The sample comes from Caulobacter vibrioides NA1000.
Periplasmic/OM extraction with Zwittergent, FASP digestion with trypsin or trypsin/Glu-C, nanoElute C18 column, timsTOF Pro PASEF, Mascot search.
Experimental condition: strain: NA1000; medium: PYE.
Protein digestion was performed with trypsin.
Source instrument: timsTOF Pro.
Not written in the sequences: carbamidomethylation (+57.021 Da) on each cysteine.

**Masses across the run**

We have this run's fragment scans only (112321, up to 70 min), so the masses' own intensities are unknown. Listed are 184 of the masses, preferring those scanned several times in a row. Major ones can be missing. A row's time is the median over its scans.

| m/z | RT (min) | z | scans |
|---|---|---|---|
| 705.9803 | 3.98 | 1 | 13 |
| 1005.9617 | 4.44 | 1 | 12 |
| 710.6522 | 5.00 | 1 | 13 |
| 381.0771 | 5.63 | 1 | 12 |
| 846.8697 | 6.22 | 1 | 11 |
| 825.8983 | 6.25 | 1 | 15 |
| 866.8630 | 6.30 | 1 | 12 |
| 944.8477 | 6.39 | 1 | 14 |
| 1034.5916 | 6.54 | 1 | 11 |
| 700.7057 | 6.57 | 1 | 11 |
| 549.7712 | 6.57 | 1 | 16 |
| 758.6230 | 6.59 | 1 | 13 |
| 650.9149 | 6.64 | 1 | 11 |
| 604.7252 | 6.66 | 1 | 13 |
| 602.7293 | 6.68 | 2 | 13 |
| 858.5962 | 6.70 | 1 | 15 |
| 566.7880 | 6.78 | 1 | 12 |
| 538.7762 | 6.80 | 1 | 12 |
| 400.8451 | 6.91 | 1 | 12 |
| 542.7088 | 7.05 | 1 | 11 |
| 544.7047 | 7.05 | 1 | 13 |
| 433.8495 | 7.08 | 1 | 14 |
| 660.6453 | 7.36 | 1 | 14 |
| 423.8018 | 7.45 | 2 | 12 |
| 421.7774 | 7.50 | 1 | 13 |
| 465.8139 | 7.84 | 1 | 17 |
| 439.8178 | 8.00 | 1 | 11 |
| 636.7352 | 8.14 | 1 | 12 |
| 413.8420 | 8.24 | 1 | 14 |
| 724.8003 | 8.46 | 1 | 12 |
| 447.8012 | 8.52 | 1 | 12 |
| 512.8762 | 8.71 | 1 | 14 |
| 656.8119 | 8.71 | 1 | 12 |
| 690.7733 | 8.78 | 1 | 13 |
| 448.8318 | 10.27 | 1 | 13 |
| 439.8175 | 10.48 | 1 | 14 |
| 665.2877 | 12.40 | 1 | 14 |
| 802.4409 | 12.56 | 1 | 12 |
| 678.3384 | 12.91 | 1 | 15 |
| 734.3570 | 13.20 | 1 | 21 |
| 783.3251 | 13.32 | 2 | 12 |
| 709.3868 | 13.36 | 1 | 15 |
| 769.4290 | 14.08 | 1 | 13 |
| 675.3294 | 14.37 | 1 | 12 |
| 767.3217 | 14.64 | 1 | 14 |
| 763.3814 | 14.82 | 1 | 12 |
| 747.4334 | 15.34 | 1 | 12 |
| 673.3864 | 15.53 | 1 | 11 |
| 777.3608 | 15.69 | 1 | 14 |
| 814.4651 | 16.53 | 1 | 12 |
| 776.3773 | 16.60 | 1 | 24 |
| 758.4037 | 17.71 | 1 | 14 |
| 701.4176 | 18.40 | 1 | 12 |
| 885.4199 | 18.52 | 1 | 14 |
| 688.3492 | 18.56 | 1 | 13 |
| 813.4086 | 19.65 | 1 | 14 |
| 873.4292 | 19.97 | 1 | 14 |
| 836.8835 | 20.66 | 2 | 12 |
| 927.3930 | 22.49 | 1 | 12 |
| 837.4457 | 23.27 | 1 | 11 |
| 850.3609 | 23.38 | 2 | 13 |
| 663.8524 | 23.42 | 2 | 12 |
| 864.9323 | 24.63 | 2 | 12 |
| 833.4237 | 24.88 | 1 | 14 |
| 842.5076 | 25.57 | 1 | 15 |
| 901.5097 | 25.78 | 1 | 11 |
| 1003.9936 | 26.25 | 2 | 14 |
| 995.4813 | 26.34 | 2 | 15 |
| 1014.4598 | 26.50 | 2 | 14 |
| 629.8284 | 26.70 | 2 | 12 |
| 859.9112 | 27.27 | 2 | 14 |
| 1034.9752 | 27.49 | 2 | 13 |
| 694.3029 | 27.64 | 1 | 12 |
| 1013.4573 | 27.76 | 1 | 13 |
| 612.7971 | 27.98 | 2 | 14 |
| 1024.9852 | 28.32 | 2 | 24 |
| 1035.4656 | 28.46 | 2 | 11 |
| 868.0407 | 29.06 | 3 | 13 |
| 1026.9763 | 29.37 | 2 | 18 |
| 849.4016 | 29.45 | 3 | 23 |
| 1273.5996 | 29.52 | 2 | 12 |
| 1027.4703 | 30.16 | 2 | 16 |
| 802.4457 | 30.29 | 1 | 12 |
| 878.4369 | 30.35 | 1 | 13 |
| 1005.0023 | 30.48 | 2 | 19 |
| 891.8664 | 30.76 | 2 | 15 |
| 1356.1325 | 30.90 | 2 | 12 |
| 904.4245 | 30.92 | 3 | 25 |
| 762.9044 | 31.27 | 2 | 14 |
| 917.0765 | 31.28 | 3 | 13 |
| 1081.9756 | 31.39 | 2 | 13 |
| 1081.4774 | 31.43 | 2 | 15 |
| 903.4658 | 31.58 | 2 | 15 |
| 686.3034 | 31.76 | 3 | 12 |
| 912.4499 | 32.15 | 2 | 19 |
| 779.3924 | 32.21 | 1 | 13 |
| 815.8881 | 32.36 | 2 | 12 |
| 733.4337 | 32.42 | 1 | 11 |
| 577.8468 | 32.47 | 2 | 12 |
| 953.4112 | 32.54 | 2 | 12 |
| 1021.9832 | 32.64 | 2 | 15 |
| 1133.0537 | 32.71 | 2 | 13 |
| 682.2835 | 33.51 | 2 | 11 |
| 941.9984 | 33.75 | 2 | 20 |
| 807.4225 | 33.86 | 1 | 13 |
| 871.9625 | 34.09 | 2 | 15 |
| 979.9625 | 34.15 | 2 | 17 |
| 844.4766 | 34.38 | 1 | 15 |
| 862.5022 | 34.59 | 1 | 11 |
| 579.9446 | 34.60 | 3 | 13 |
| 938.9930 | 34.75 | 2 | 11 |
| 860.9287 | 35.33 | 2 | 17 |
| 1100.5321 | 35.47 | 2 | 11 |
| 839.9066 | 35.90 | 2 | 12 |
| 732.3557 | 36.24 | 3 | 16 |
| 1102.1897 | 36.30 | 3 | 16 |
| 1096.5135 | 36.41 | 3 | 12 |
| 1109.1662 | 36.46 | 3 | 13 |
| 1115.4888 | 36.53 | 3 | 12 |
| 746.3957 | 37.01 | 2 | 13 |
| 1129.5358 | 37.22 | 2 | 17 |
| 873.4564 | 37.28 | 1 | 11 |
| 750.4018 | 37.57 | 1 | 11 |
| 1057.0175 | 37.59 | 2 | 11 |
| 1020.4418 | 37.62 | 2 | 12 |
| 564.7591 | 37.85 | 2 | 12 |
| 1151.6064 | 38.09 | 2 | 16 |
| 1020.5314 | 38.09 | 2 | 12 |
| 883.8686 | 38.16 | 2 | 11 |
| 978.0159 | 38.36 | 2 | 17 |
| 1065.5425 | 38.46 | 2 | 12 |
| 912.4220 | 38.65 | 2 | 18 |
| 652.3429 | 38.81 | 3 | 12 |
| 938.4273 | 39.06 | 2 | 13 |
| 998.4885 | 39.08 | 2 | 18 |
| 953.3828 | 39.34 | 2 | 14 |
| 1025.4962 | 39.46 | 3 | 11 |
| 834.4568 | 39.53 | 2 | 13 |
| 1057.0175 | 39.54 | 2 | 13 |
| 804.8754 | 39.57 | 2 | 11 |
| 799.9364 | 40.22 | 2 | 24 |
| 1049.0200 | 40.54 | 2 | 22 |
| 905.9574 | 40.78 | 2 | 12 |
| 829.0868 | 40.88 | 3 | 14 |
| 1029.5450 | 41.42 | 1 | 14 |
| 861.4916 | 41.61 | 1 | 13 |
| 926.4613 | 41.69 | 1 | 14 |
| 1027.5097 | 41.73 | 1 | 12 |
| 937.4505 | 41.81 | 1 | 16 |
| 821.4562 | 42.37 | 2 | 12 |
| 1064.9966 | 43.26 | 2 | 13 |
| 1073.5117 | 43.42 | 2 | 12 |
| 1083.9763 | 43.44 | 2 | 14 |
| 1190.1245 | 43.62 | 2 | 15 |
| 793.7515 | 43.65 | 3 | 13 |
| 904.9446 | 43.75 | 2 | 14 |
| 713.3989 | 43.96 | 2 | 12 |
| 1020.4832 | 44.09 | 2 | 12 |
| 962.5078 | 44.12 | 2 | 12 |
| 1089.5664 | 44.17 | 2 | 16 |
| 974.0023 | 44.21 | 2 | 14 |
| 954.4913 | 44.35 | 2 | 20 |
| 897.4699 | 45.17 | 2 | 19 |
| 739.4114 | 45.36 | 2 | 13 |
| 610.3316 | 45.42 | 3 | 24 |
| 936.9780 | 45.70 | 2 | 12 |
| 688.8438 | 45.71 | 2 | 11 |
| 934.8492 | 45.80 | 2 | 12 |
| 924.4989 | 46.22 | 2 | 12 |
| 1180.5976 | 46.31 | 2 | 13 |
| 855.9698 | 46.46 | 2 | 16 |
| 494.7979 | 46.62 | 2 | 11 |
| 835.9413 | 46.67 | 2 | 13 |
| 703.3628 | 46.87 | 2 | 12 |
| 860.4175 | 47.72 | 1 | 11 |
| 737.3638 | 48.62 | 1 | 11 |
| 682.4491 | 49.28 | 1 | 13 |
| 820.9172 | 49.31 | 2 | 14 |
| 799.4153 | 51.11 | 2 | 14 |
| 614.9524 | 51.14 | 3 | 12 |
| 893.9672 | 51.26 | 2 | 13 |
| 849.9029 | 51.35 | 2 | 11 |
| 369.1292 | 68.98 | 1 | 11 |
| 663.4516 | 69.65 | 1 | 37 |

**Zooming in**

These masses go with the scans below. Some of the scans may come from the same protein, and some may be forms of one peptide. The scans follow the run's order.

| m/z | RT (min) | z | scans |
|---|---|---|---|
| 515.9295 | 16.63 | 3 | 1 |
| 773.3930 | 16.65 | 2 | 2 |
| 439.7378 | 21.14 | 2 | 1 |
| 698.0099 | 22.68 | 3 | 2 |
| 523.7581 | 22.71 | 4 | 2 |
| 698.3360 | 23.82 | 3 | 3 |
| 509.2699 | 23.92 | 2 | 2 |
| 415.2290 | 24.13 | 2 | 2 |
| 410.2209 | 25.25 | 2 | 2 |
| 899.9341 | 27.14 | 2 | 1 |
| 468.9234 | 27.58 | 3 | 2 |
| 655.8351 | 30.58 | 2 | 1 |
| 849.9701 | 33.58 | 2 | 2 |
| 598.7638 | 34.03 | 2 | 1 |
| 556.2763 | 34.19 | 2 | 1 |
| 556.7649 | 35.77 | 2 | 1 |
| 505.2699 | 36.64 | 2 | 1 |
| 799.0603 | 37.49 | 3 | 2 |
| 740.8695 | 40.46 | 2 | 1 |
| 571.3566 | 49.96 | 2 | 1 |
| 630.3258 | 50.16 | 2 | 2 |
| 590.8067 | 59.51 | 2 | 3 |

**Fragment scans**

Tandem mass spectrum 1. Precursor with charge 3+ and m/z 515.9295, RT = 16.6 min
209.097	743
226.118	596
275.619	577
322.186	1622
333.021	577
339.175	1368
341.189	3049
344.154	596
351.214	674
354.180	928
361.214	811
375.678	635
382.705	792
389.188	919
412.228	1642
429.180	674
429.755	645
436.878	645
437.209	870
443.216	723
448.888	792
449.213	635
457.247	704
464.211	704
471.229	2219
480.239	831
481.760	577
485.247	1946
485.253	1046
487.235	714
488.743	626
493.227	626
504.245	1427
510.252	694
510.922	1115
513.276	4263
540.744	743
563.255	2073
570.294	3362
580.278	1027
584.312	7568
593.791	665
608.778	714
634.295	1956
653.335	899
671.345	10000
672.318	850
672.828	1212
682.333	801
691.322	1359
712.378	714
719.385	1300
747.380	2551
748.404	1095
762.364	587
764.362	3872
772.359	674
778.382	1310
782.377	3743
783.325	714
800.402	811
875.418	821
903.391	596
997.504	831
Candidate: IAHYVYQTGTAHGK - high
Fragment matches:
- b3, 322.186
- y3, 341.189
- y4, 412.228
- b8-NH3^2, 480.239
- b4, 485.253
- b8^2, 488.743
- p-NH3^3, 510.252
- y5, 513.276
- HYVY internal, 563.255
- y6, 570.294
- b5, 584.312
- y7-H2O, 653.335
- y7, 671.345
- y12-H2O^2, 672.318
- y12-NH3^2, 672.828
- b13-H2O^2, 691.322
- a6, 719.385
- b6, 747.380
- y8-NH3, 782.377

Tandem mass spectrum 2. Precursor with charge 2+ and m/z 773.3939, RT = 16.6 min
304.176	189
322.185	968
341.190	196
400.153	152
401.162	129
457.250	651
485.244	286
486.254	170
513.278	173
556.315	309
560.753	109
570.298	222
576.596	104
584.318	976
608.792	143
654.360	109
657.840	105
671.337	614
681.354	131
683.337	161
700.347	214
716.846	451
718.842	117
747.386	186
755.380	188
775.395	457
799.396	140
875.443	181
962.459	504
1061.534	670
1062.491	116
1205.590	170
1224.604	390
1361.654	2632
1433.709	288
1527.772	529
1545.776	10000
The same neutral mass as scan 1, in a different charge state and at about the same time. The peaks in common include scan 1's b3, b4, b5, b6, y3, y5, y6 and y7.
Candidate: IAHYVYQTGTAHGK - high
Fragment matches:
- b3-H2O, 304.176
- b3, 322.185
- y3, 341.190
- a4, 457.250
- b4, 485.244
- y5, 513.278
- y6, 570.298
- b5, 584.318
- y7, 671.337
- b13^2, 700.347
- y13^2, 716.846
- b6, 747.386
- y8, 799.396
- b7, 875.443
- y9, 962.459
- y10, 1061.534
- b11, 1205.590
- y11, 1224.604
- y12, 1361.654
- p, 1545.776

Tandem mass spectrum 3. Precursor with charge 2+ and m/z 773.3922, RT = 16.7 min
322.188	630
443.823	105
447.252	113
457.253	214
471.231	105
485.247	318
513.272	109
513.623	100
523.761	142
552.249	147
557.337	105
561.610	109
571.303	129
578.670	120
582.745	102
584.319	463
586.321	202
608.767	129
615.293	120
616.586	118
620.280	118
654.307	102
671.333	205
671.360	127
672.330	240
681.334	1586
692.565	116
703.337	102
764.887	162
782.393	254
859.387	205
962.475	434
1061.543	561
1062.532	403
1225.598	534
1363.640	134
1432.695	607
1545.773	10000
Same neutral mass as scan 1, in a different charge state and at about the same time. The peaks in common include scan 1's b3, b4, b5, y5 and y7.
Candidate: IAHYVYQTGTAHGK - high
Fragment matches:
- b3, 322.188
- a4, 457.253
- b4, 485.247
- y5, 513.272
- b5, 584.319
- y7, 671.360
- y12-H2O^2, 672.330
- y12^2, 681.334
- p-NH3^2, 764.887
- y8-NH3, 782.393
- y9, 962.475
- y10, 1061.543
- y13, 1432.695
- p, 1545.773

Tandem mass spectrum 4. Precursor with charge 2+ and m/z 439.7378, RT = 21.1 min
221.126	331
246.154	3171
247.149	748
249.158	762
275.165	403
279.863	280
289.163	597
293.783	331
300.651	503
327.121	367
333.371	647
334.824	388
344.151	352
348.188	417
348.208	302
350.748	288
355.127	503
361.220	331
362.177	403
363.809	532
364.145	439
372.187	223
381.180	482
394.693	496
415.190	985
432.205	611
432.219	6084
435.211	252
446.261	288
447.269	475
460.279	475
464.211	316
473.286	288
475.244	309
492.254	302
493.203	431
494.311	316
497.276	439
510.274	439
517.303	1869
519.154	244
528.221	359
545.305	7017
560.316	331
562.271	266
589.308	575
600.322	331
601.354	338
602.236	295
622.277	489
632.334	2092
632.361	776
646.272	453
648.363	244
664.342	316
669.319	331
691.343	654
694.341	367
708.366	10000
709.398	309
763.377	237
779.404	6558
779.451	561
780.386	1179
Candidate: VAYIADAR - high
Fragment matches:
- y2, 246.154
- y3-NH3, 344.151
- y4-NH3, 415.190
- y4, 432.219
- y5, 545.305
- y6-NH3, 691.343
- y6, 708.366
- y7, 779.404

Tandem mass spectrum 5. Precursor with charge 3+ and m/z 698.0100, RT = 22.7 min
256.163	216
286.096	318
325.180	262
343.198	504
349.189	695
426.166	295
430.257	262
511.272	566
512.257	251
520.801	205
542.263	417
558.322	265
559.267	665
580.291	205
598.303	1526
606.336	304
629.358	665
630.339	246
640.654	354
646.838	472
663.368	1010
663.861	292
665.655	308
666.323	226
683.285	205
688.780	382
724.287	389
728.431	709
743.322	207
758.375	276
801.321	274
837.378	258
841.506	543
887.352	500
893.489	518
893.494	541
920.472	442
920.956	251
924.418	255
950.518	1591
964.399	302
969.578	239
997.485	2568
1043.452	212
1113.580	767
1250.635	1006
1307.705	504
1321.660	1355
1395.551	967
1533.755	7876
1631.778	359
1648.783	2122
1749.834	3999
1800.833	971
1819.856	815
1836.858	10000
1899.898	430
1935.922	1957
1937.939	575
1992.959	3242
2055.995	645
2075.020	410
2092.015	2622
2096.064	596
Candidate: VGVSTDPDAHYGPVVSAQHR - high
Fragment matches:
- b3, 256.163
- b4, 343.198
- y6^2, 349.189
- y4, 511.272
- b6, 559.267
- y5-H2O, 580.291
- y5, 598.303
- y14-H2O^2, 758.375
- y8, 893.494
- y9, 950.518
- y10, 1113.580
- y11, 1250.635
- y12, 1321.660
- y14, 1533.755
- y15-NH3, 1631.778
- y15, 1648.783
- y16, 1749.834
- y17-NH3, 1819.856
- y17, 1836.858
- b19-H2O, 1899.898
- y18, 1935.922
- y19, 1992.959
- p, 2092.015

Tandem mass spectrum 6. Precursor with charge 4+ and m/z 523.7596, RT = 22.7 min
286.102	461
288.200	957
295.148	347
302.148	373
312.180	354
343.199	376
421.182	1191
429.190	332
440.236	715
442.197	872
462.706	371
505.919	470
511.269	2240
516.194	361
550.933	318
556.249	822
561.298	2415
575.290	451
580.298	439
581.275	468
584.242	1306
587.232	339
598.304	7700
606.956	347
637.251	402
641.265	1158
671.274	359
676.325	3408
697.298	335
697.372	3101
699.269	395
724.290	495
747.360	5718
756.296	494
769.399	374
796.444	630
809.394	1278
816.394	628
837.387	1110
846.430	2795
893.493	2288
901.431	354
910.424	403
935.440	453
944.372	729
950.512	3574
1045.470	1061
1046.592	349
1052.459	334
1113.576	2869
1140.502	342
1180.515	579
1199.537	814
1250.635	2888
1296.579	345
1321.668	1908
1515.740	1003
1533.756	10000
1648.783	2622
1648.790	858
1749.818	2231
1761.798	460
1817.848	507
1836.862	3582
Same neutral mass as scan 5, at another charge and at about the same time. Shared peaks include that scan's y9, y10, y11, y12, y14, y15, y16 and y17.
Candidate: VGVSTDPDAHYGPVVSAQHR - high
Fragment matches:
- y2-NH3, 295.148
- y2, 312.180
- b4, 343.199
- PDAH internal, 421.182
- AHYG internal, 429.190
- y3, 440.236
- y4, 511.269
- y5-H2O, 580.298
- y5-NH3, 581.275
- PDAHY internal, 584.242
- y5, 598.304
- PDAHYG internal, 641.265
- y6, 697.372
- y7, 796.444
- y8, 893.493
- y17-NH3^2, 910.424
- y9, 950.512
- y10, 1113.576
- b12, 1199.537
- y11, 1250.635
- b13, 1296.579
- y12, 1321.668
- y14-H2O, 1515.740
- y14, 1533.756
- y15, 1648.783
- y16, 1749.818
- y17, 1836.862
Probable co-eluting peptide: AMVADSADLR (2+, m/z 524.76): y2 288.200, y5 561.298, y6 676.325, y7 747.360, y8 846.430

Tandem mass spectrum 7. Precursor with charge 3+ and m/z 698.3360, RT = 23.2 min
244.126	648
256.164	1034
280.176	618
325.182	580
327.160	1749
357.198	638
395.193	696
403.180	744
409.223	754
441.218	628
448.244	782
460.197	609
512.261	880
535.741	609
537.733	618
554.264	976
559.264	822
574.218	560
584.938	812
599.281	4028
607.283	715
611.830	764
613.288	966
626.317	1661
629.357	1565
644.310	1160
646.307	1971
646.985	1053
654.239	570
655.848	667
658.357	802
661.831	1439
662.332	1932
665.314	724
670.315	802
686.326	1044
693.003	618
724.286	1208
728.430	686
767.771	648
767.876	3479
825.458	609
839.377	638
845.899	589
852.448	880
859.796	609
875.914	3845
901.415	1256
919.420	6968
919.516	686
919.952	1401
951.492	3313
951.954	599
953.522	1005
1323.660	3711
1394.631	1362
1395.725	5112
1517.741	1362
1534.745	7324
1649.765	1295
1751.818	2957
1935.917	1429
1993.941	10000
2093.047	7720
Compared with scan 6, the neutral mass is about 0.98 Da heavier. Shifted by that mass: scan 6's y3 to 441.218, y5 to 599.281, y9 to 951.492, y14 to 1534.745, y15 to 1649.765.
Candidate: VGVSTDPDAHYGPVVSAQ(deam)HR - fairly high
Fragment matches:
- b3, 256.164
- b4-H2O, 325.182
- VSTD internal, 403.180
- y3, 441.218
- y4, 512.261
- b6, 559.264
- y5, 599.281
- y17^3, 613.288
- y11^2, 626.317
- y18^3, 646.307
- y12^2, 661.831
- y12^2 13C, 662.332
- y19^3, 665.314
- y14^2, 767.876
- y16^2, 875.914
- y17^2, 919.420
- y9, 951.492
- y14-NH3, 1517.741
- y14, 1534.745
- y15, 1649.765
- y19, 1993.941

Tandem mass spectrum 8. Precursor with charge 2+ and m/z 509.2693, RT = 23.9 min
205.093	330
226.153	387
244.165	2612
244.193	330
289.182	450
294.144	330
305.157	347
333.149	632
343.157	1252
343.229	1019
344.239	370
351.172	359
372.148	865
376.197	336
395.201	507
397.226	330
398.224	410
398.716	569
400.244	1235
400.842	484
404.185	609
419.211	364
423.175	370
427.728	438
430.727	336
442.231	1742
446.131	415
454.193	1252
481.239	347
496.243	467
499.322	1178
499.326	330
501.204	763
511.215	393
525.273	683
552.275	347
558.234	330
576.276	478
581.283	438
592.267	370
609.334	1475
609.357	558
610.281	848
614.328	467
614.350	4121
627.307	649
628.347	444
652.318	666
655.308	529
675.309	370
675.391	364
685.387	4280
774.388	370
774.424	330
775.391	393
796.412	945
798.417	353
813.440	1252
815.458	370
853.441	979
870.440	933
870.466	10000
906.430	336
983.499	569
Candidate: FGQADVGVPK - high
Fragment matches:
- b2, 205.093
- y2-H2O, 226.153
- y2, 244.165
- a3, 305.157
- b3, 333.149
- ADVG internal, 343.157
- y3, 343.229
- GQAD internal, 372.148
- a4, 376.197
- y8-H2O^2, 398.224
- y8-NH3^2, 398.716
- b4, 404.185
- y5, 499.322
- b5-H2O, 501.204
- y6, 614.350
- b7, 675.309
- y7, 685.387
- b8, 774.388
- y8-NH3, 796.412
- y8, 813.440
- y9-NH3, 853.441
- y9, 870.466

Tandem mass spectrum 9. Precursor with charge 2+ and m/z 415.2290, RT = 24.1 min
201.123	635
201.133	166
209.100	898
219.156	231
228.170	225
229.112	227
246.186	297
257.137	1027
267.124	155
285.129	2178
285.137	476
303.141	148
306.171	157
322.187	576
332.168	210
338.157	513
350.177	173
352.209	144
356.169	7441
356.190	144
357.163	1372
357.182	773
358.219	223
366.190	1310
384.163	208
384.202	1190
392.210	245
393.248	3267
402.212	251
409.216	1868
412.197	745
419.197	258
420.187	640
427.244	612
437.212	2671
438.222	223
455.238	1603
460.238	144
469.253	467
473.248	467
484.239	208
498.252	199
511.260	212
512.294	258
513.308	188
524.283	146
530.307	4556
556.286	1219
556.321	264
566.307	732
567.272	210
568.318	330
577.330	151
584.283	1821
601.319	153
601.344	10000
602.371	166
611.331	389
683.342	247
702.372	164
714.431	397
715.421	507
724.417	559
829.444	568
Candidate: DIAHFVK - high
Fragment matches:
- a2, 201.123
- AH internal, 209.100
- y2-H2O, 228.170
- IAH internal, 322.187
- AHF internal, 356.169
- HFV internal, 384.202
- y3, 393.248
- a4, 409.216
- b4-H2O, 419.197
- b4, 437.212
- AHFV internal, 455.238
- IAHF internal, 469.253
- y4-H2O, 512.294
- y4, 530.307
- a5, 556.286
- b5, 584.283
- y5, 601.344
- b6, 683.342
- y6, 714.431

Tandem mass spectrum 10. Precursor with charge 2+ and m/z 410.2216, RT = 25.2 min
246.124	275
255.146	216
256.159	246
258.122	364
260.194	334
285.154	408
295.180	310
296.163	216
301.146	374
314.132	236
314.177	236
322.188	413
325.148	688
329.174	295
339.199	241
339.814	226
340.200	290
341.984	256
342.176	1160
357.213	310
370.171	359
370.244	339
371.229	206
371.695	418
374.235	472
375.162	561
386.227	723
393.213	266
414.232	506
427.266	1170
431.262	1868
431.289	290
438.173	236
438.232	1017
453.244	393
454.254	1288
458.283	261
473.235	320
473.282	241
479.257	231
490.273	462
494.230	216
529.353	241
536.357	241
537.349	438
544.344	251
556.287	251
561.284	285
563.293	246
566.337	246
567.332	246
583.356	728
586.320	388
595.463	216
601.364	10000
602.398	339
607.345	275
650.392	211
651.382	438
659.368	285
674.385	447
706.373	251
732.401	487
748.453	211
Candidate: SMGLGNIK - high
Fragment matches:
- y2, 260.194
- LGN internal, 285.154
- GLGN internal, 342.176
- y3-NH3, 357.213
- y3, 374.235
- y4-NH3, 414.232
- y4, 431.262
- y5, 544.344
- y6, 601.364
- y7, 732.401

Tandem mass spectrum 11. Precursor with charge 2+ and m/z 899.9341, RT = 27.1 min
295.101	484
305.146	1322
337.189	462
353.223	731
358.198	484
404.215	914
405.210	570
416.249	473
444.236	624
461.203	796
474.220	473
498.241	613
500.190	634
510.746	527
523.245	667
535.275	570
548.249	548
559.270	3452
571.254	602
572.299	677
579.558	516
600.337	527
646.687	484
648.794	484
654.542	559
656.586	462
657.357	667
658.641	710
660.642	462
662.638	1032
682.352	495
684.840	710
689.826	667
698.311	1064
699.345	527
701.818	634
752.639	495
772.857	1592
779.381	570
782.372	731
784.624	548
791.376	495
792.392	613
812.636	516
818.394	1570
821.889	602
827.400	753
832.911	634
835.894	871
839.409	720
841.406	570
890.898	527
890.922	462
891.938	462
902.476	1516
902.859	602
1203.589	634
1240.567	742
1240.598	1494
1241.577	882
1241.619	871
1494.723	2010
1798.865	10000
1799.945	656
Against scan 5, this peptide measures about 293.15 Da lighter. The peaks in common include scan 5's b6. Shifted by that mass: scan 5's y5 to 305.146 (y3 here), y8 to 600.337 (y6 here), y9 to 657.357 (y7 here), y14 to 1240.598 (y12 here).
Candidate: VGVSTDPDAHYGPVVSAQ - fairly high
Fragment matches:
- y3, 305.146
- y4, 404.215
- b6, 559.270
- y6, 600.337
- b13^2, 648.794
- y7, 657.357
- b16-H2O^2, 782.372
- b16^2, 791.376
- y16^2, 821.889
- y17-H2O^2, 841.406
- p-H2O^2, 890.922
- y12, 1240.598
- b15, 1494.723
- p, 1798.865

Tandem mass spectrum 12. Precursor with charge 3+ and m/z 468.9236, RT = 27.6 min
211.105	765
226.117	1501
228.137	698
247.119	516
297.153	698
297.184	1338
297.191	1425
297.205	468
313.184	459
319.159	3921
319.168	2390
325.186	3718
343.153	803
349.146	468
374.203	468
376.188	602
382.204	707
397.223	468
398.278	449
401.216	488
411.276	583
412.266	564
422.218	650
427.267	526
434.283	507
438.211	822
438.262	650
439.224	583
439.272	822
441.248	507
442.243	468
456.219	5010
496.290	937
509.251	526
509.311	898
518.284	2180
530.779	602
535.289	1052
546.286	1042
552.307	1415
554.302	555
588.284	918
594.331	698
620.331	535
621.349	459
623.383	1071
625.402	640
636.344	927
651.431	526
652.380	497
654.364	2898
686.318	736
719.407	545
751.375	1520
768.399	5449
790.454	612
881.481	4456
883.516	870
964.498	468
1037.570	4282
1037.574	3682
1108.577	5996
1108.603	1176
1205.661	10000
Candidate: AGAPAGVLNVVHGDK - high
Fragment matches:
- GAP internal, 226.117
- b4, 297.153
- NVV internal, 313.184
- y3, 319.159
- y6-NH3^2, 319.168
- PAGV internal, 325.186
- y7-NH3^2, 376.188
- y4-H2O, 438.211
- y8^2, 441.248
- y4, 456.219
- b12-NH3^2, 535.289
- y11-NH3^2, 546.286
- y12-H2O^2, 594.331
- y6-H2O, 636.344
- y6, 654.364
- y7-NH3, 751.375
- y7, 768.399
- y8, 881.481
- y10, 1037.574
- y11, 1108.603
- y12, 1205.661

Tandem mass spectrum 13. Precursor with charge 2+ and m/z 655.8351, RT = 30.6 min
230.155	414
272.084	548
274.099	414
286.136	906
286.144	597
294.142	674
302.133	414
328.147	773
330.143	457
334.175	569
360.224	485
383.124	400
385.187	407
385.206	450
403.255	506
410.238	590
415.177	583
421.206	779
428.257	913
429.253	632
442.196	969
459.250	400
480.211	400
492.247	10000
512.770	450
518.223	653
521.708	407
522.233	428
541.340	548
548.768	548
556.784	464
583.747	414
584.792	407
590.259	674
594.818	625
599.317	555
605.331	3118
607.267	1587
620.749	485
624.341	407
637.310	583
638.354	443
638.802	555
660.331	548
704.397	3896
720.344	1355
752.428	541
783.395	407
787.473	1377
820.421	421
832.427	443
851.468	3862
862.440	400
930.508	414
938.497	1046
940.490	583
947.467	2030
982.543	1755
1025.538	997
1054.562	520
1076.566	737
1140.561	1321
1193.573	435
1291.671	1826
Candidate: VADSSFVIPTM(ox)K - high
Fragment matches:
- b3, 286.136
- SFV internal, 334.175
- FVI internal, 360.224
- SSFV internal, 421.206
- b5-H2O, 442.196
- y4, 492.247
- y5, 605.331
- b6, 607.267
- y6, 704.397
- y7-CH4SO, 787.473
- y7, 851.468
- y8, 938.497
- y9, 1025.538
- y10, 1140.561
- y11-H2O, 1193.573

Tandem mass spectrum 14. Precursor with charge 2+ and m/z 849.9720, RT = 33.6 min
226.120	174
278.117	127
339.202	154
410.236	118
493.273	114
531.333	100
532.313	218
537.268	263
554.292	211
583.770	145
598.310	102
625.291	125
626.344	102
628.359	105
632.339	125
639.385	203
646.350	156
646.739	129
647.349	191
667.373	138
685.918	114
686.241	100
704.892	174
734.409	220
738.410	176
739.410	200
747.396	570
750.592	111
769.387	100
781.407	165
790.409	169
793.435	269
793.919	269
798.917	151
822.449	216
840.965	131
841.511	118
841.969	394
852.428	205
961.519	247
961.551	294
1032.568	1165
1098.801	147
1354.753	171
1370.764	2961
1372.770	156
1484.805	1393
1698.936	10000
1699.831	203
Candidate: TPQNLLFFAELLHR - fairly high
Fragment matches:
- b5-NH3, 537.268
- b5, 554.292
- a6, 639.385
- b6, 667.373
- p-H2O^2, 840.965
- b8, 961.519
- b9, 1032.568
- y11-H2O, 1354.753
- y11, 1372.770
- p, 1698.936

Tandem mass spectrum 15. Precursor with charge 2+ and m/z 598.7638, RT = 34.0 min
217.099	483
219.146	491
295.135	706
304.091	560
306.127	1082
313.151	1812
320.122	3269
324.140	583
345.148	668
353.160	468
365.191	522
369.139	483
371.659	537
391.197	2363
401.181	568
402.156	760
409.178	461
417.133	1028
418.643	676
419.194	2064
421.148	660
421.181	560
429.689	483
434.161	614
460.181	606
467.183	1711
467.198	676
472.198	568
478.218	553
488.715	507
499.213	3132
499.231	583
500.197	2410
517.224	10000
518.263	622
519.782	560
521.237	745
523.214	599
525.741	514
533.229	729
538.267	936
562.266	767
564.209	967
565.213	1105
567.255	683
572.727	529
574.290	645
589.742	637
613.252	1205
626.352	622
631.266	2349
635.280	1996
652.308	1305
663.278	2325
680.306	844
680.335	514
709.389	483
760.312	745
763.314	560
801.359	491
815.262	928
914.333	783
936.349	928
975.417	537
Candidate: FGDVFNPNTGE - high
Fragment matches:
- y3, 306.127
- PNT internal, 313.151
- b3, 320.122
- a4, 391.197
- b4-H2O, 401.181
- y4-H2O, 402.156
- b4, 419.194
- y5-H2O, 499.213
- y5-NH3, 500.197
- y5, 517.224
- y6-H2O, 613.252
- y6, 631.266
- a6, 652.308
- b6-NH3, 663.278
- b6, 680.306
- y7-H2O, 760.312
- b9-NH3, 975.417

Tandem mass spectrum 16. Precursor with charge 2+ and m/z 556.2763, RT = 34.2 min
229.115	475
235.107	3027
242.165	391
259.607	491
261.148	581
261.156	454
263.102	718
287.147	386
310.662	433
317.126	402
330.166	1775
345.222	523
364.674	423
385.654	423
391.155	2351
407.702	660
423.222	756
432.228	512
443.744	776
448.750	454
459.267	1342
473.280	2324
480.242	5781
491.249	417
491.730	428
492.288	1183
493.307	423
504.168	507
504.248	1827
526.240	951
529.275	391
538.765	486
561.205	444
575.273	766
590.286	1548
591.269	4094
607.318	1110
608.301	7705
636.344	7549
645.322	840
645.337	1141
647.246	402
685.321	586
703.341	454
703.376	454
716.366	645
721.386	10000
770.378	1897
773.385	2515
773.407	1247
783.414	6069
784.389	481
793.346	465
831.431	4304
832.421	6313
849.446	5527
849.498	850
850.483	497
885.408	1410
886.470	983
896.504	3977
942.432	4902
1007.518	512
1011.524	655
Candidate: DFQLQGFEK - high
Fragment matches:
- a2, 235.107
- b2, 263.102
- b3, 391.155
- y3, 423.222
- y4, 480.242
- b4, 504.248
- y5-H2O, 590.286
- y5-NH3, 591.269
- y5, 608.301
- y6-H2O, 703.376
- y6, 721.386
- y7-H2O, 831.431
- y7-NH3, 832.421
- y7, 849.446

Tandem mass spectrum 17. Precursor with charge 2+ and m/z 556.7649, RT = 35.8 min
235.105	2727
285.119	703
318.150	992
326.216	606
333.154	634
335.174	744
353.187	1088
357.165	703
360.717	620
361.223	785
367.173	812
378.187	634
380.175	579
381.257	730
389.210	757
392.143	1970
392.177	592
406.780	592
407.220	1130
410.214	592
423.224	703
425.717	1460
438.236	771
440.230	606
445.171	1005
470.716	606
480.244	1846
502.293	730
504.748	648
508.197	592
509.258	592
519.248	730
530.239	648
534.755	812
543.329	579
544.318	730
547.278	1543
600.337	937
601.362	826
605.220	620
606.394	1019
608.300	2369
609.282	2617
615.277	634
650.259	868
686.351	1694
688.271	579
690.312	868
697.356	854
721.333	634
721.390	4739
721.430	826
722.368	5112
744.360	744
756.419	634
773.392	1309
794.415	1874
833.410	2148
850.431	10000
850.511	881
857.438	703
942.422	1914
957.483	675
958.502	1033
Against scan 16, the neutral mass is about 0.98 Da heavier. Recurring here: scan 16's y3, y4, y5 and y6. Shifted by that mass: that scan's y7 to 850.431.
Candidate: DFQ(deam)LQGFEK - medium; else DFQLQ(deam)GFEK - very low
Fragment matches under the best match:
- a2, 235.105
- QGF internal, 333.154
- b3, 392.143
- y3, 423.224
- y7^2, 425.717
- y4, 480.244
- y5, 608.300
- b5-H2O, 615.277
- b6, 690.312
- y6, 721.390
- y7-NH3, 833.410
- y7, 850.431

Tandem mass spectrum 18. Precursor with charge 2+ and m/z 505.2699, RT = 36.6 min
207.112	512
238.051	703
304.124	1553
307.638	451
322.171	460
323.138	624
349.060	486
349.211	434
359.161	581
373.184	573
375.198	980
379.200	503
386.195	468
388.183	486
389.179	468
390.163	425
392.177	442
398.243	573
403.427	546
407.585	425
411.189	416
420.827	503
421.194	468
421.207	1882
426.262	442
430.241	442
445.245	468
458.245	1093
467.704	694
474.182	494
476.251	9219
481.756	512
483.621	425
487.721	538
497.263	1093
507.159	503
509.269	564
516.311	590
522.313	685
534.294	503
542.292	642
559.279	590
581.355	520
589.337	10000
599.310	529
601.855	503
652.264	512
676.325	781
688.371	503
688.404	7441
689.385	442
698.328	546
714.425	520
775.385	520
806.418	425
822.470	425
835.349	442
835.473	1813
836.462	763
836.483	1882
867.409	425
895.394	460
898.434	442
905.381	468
Candidate: SSFVIPTMK - high
Fragment matches:
- y3, 379.200
- b4, 421.207
- y4-H2O, 458.245
- y4, 476.251
- b5, 534.294
- y5, 589.337
- y6, 688.404
- y7, 835.473
- y7 13C, 836.483

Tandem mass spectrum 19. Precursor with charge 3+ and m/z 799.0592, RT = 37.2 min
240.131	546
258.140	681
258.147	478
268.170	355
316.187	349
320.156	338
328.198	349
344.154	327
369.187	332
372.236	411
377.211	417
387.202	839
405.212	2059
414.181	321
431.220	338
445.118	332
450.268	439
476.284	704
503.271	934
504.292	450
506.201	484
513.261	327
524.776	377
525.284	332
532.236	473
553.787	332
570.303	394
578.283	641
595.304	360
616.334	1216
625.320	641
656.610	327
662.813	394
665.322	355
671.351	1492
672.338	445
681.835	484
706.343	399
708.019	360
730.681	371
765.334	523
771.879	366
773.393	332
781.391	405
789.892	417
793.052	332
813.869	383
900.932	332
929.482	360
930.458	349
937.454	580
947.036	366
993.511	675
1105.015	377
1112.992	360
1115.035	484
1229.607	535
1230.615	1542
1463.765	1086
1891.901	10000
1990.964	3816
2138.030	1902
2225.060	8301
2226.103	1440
Candidate: AVSFVGSSDIAHYVYQTGTAHGK - fairly high
Fragment matches:
- b3-H2O, 240.131
- b3, 258.147
- b4-H2O, 387.202
- b4, 405.212
- y6, 570.303
- y7, 671.351
- y12-H2O^2, 672.338
- y14^2, 773.393
- y8-H2O, 781.391
- b15-H2O^2, 789.892
- p-H2O^3, 793.052
- y18-H2O^2, 937.454
- y18, 1891.901
- y19, 1990.964
- y20, 2138.030
- y21, 2225.060

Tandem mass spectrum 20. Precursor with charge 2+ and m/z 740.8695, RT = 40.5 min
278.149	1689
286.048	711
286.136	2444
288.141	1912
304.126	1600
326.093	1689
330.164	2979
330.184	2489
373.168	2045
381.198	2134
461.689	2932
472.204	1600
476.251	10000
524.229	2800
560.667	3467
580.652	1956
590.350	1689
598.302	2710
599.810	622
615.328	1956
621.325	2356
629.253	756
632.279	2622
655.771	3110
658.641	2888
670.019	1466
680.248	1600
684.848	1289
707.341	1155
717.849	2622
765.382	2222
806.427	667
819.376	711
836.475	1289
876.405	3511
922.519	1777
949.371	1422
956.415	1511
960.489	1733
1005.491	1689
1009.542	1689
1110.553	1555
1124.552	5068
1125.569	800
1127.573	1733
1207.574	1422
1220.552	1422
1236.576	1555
Candidate: GEVADSSFVIPTMK - medium
Fragment matches:
- y2, 278.149
- b3, 286.136
- VADS internal, 373.168
- b5, 472.204
- y4, 476.251
- y11^2, 598.302
- y8, 922.519
- b10, 1005.491
- y9, 1009.542
- y10, 1124.552

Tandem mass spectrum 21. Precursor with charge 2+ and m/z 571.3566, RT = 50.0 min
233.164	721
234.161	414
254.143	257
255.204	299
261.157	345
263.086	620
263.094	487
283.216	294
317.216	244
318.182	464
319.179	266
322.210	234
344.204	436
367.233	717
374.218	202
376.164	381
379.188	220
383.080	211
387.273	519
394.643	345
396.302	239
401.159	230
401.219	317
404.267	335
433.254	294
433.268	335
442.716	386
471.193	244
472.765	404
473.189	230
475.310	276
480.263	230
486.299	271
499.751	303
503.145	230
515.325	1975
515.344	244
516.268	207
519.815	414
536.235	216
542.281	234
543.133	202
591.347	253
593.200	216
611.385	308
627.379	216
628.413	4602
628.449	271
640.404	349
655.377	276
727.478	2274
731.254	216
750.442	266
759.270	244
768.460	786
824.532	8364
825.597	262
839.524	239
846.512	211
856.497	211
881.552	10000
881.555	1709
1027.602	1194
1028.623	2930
Candidate: IFGPVLQIVR - high
Fragment matches:
- a2, 233.164
- b2, 261.157
- b3, 318.182
- GPVL internal, 367.233
- y3, 387.273
- FGPV internal, 401.219
- y4, 515.325
- y5-NH3, 611.385
- b6, 627.379
- y5, 628.413
- y6, 727.478
- y7, 824.532
- y8, 881.555
- y9, 1028.623

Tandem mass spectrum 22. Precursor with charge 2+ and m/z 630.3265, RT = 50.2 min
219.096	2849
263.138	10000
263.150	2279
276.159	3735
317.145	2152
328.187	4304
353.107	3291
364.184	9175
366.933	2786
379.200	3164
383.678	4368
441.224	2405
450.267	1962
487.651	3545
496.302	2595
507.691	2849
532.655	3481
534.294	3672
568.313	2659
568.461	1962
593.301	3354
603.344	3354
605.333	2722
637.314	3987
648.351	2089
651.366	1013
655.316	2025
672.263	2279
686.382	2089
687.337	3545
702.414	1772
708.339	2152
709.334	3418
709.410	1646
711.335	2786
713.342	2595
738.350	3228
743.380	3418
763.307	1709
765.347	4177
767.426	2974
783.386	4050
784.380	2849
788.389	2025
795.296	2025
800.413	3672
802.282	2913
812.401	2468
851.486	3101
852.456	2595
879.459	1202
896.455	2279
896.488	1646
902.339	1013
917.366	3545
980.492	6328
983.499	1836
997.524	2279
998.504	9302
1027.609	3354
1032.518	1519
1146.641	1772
Candidate: QPLGVCAGITPF - high
Fragment matches:
- y2, 263.138
- y3, 364.184
- b4-NH3, 379.200
- y5, 534.294
- y6, 605.333
- b6-H2O, 637.314
- b6, 655.316
- b7-H2O, 708.339
- b7-NH3, 709.334
- y7, 765.347
- b8, 783.386
- b9, 896.455
- b10-NH3, 980.492
- b10, 997.524

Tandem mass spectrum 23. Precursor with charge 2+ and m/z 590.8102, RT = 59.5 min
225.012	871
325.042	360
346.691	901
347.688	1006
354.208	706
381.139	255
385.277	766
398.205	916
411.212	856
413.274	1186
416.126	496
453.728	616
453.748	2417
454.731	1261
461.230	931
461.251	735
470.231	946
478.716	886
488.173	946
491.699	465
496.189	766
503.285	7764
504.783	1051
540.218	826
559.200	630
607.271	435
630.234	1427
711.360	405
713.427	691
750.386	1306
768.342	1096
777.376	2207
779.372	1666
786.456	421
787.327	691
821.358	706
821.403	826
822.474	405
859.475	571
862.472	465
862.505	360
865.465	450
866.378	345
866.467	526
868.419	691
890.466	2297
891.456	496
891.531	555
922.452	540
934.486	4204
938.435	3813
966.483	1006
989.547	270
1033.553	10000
Candidate: none found

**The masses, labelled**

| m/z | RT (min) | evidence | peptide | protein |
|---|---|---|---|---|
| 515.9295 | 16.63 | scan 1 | IAHYVYQTGTAHGK | methylmalonate-semialdehyde dehydrogenase (CoA acylating) (A0A0H3CA89) |
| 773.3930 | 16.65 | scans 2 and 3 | IAHYVYQTGTAHGK | methylmalonate-semialdehyde dehydrogenase (CoA acylating) (A0A0H3CA89) |
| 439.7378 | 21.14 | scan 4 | VAYIADAR | Membrane lipoprotein (A0A0H3CAD4) |
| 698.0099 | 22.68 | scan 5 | VGVSTDPDAHYGPVVSAQHR | methylmalonate-semialdehyde dehydrogenase (CoA acylating) (A0A0H3CA89) |
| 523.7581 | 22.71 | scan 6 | VGVSTDPDAHYGPVVSAQHR | methylmalonate-semialdehyde dehydrogenase (CoA acylating) (A0A0H3CA89) |
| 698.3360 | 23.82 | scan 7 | VGVSTDPDAHYGPVVSAQ(deam)HR | methylmalonate-semialdehyde dehydrogenase (CoA acylating) (A0A0H3CA89) |
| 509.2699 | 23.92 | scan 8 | FGQADVGVPK | Membrane lipoprotein (A0A0H3CAD4) |
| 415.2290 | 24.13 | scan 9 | DIAHFVK | methylmalonate-semialdehyde dehydrogenase (CoA acylating) (A0A0H3CA89) |
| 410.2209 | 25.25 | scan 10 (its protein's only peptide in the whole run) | SMGLGNIK | cdzI (rests on one peptide) |
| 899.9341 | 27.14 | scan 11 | VGVSTDPDAHYGPVVSAQ | methylmalonate-semialdehyde dehydrogenase (CoA acylating) (A0A0H3CA89) |
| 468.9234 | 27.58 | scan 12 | AGAPAGVLNVVHGDK | methylmalonate-semialdehyde dehydrogenase (CoA acylating) (A0A0H3CA89) |
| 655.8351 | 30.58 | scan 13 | VADSSFVIPTM(ox)K | methylmalonate-semialdehyde dehydrogenase (CoA acylating) (A0A0H3CA89) |
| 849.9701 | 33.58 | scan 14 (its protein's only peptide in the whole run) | TPQNLLFFAELLHR | protein-glutamate O-methyltransferase (A0A0H3C577) (rests on one peptide) |
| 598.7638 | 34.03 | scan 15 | FGDVFNPNTGE | methylmalonate-semialdehyde dehydrogenase (CoA acylating) (A0A0H3CA89) |
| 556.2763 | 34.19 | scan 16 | DFQLQGFEK | methylmalonate-semialdehyde dehydrogenase (CoA acylating) (A0A0H3CA89) |
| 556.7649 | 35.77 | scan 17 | DFQ(deam)LQGFEK (site uncertain) | methylmalonate-semialdehyde dehydrogenase (CoA acylating) (A0A0H3CA89) |
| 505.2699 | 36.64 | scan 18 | SSFVIPTMK | methylmalonate-semialdehyde dehydrogenase (CoA acylating) (A0A0H3CA89) |
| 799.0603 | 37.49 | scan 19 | AVSFVGSSDIAHYVYQTGTAHGK | methylmalonate-semialdehyde dehydrogenase (CoA acylating) (A0A0H3CA89) |
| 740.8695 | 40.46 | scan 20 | GEVADSSFVIPTMK (uncertain) | methylmalonate-semialdehyde dehydrogenase (CoA acylating) (A0A0H3CA89), if the peptide is right |
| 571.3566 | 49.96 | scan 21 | IFGPVLQIVR | methylmalonate-semialdehyde dehydrogenase (CoA acylating) (A0A0H3CA89) |
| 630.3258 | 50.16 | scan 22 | QPLGVCAGITPF | methylmalonate-semialdehyde dehydrogenase (CoA acylating) (A0A0H3CA89) |
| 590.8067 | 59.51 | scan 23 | unknown | - |

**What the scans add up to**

- Scans 1, 2, 3, 5, 6, 7, 9, 11, 12, 13, 15, 16, 17, 18, 19, 21 and 22: 12 peptides of methylmalonate-semialdehyde dehydrogenase (CoA acylating) (CCNA_02357, A0A0H3CA89). These scans cover residues 3-9, 20-30, 138-149, 192-206, 220-242, 311-330, 353-361, 384-393 and 487-498 of its 498 residues. Scan 20 may belong here too.
- Scans 4 and 8: 2 peptides of Membrane lipoprotein (CCNA_02406, A0A0H3CAD4). These scans cover residues 43-52 and 85-92 of its 216 residues.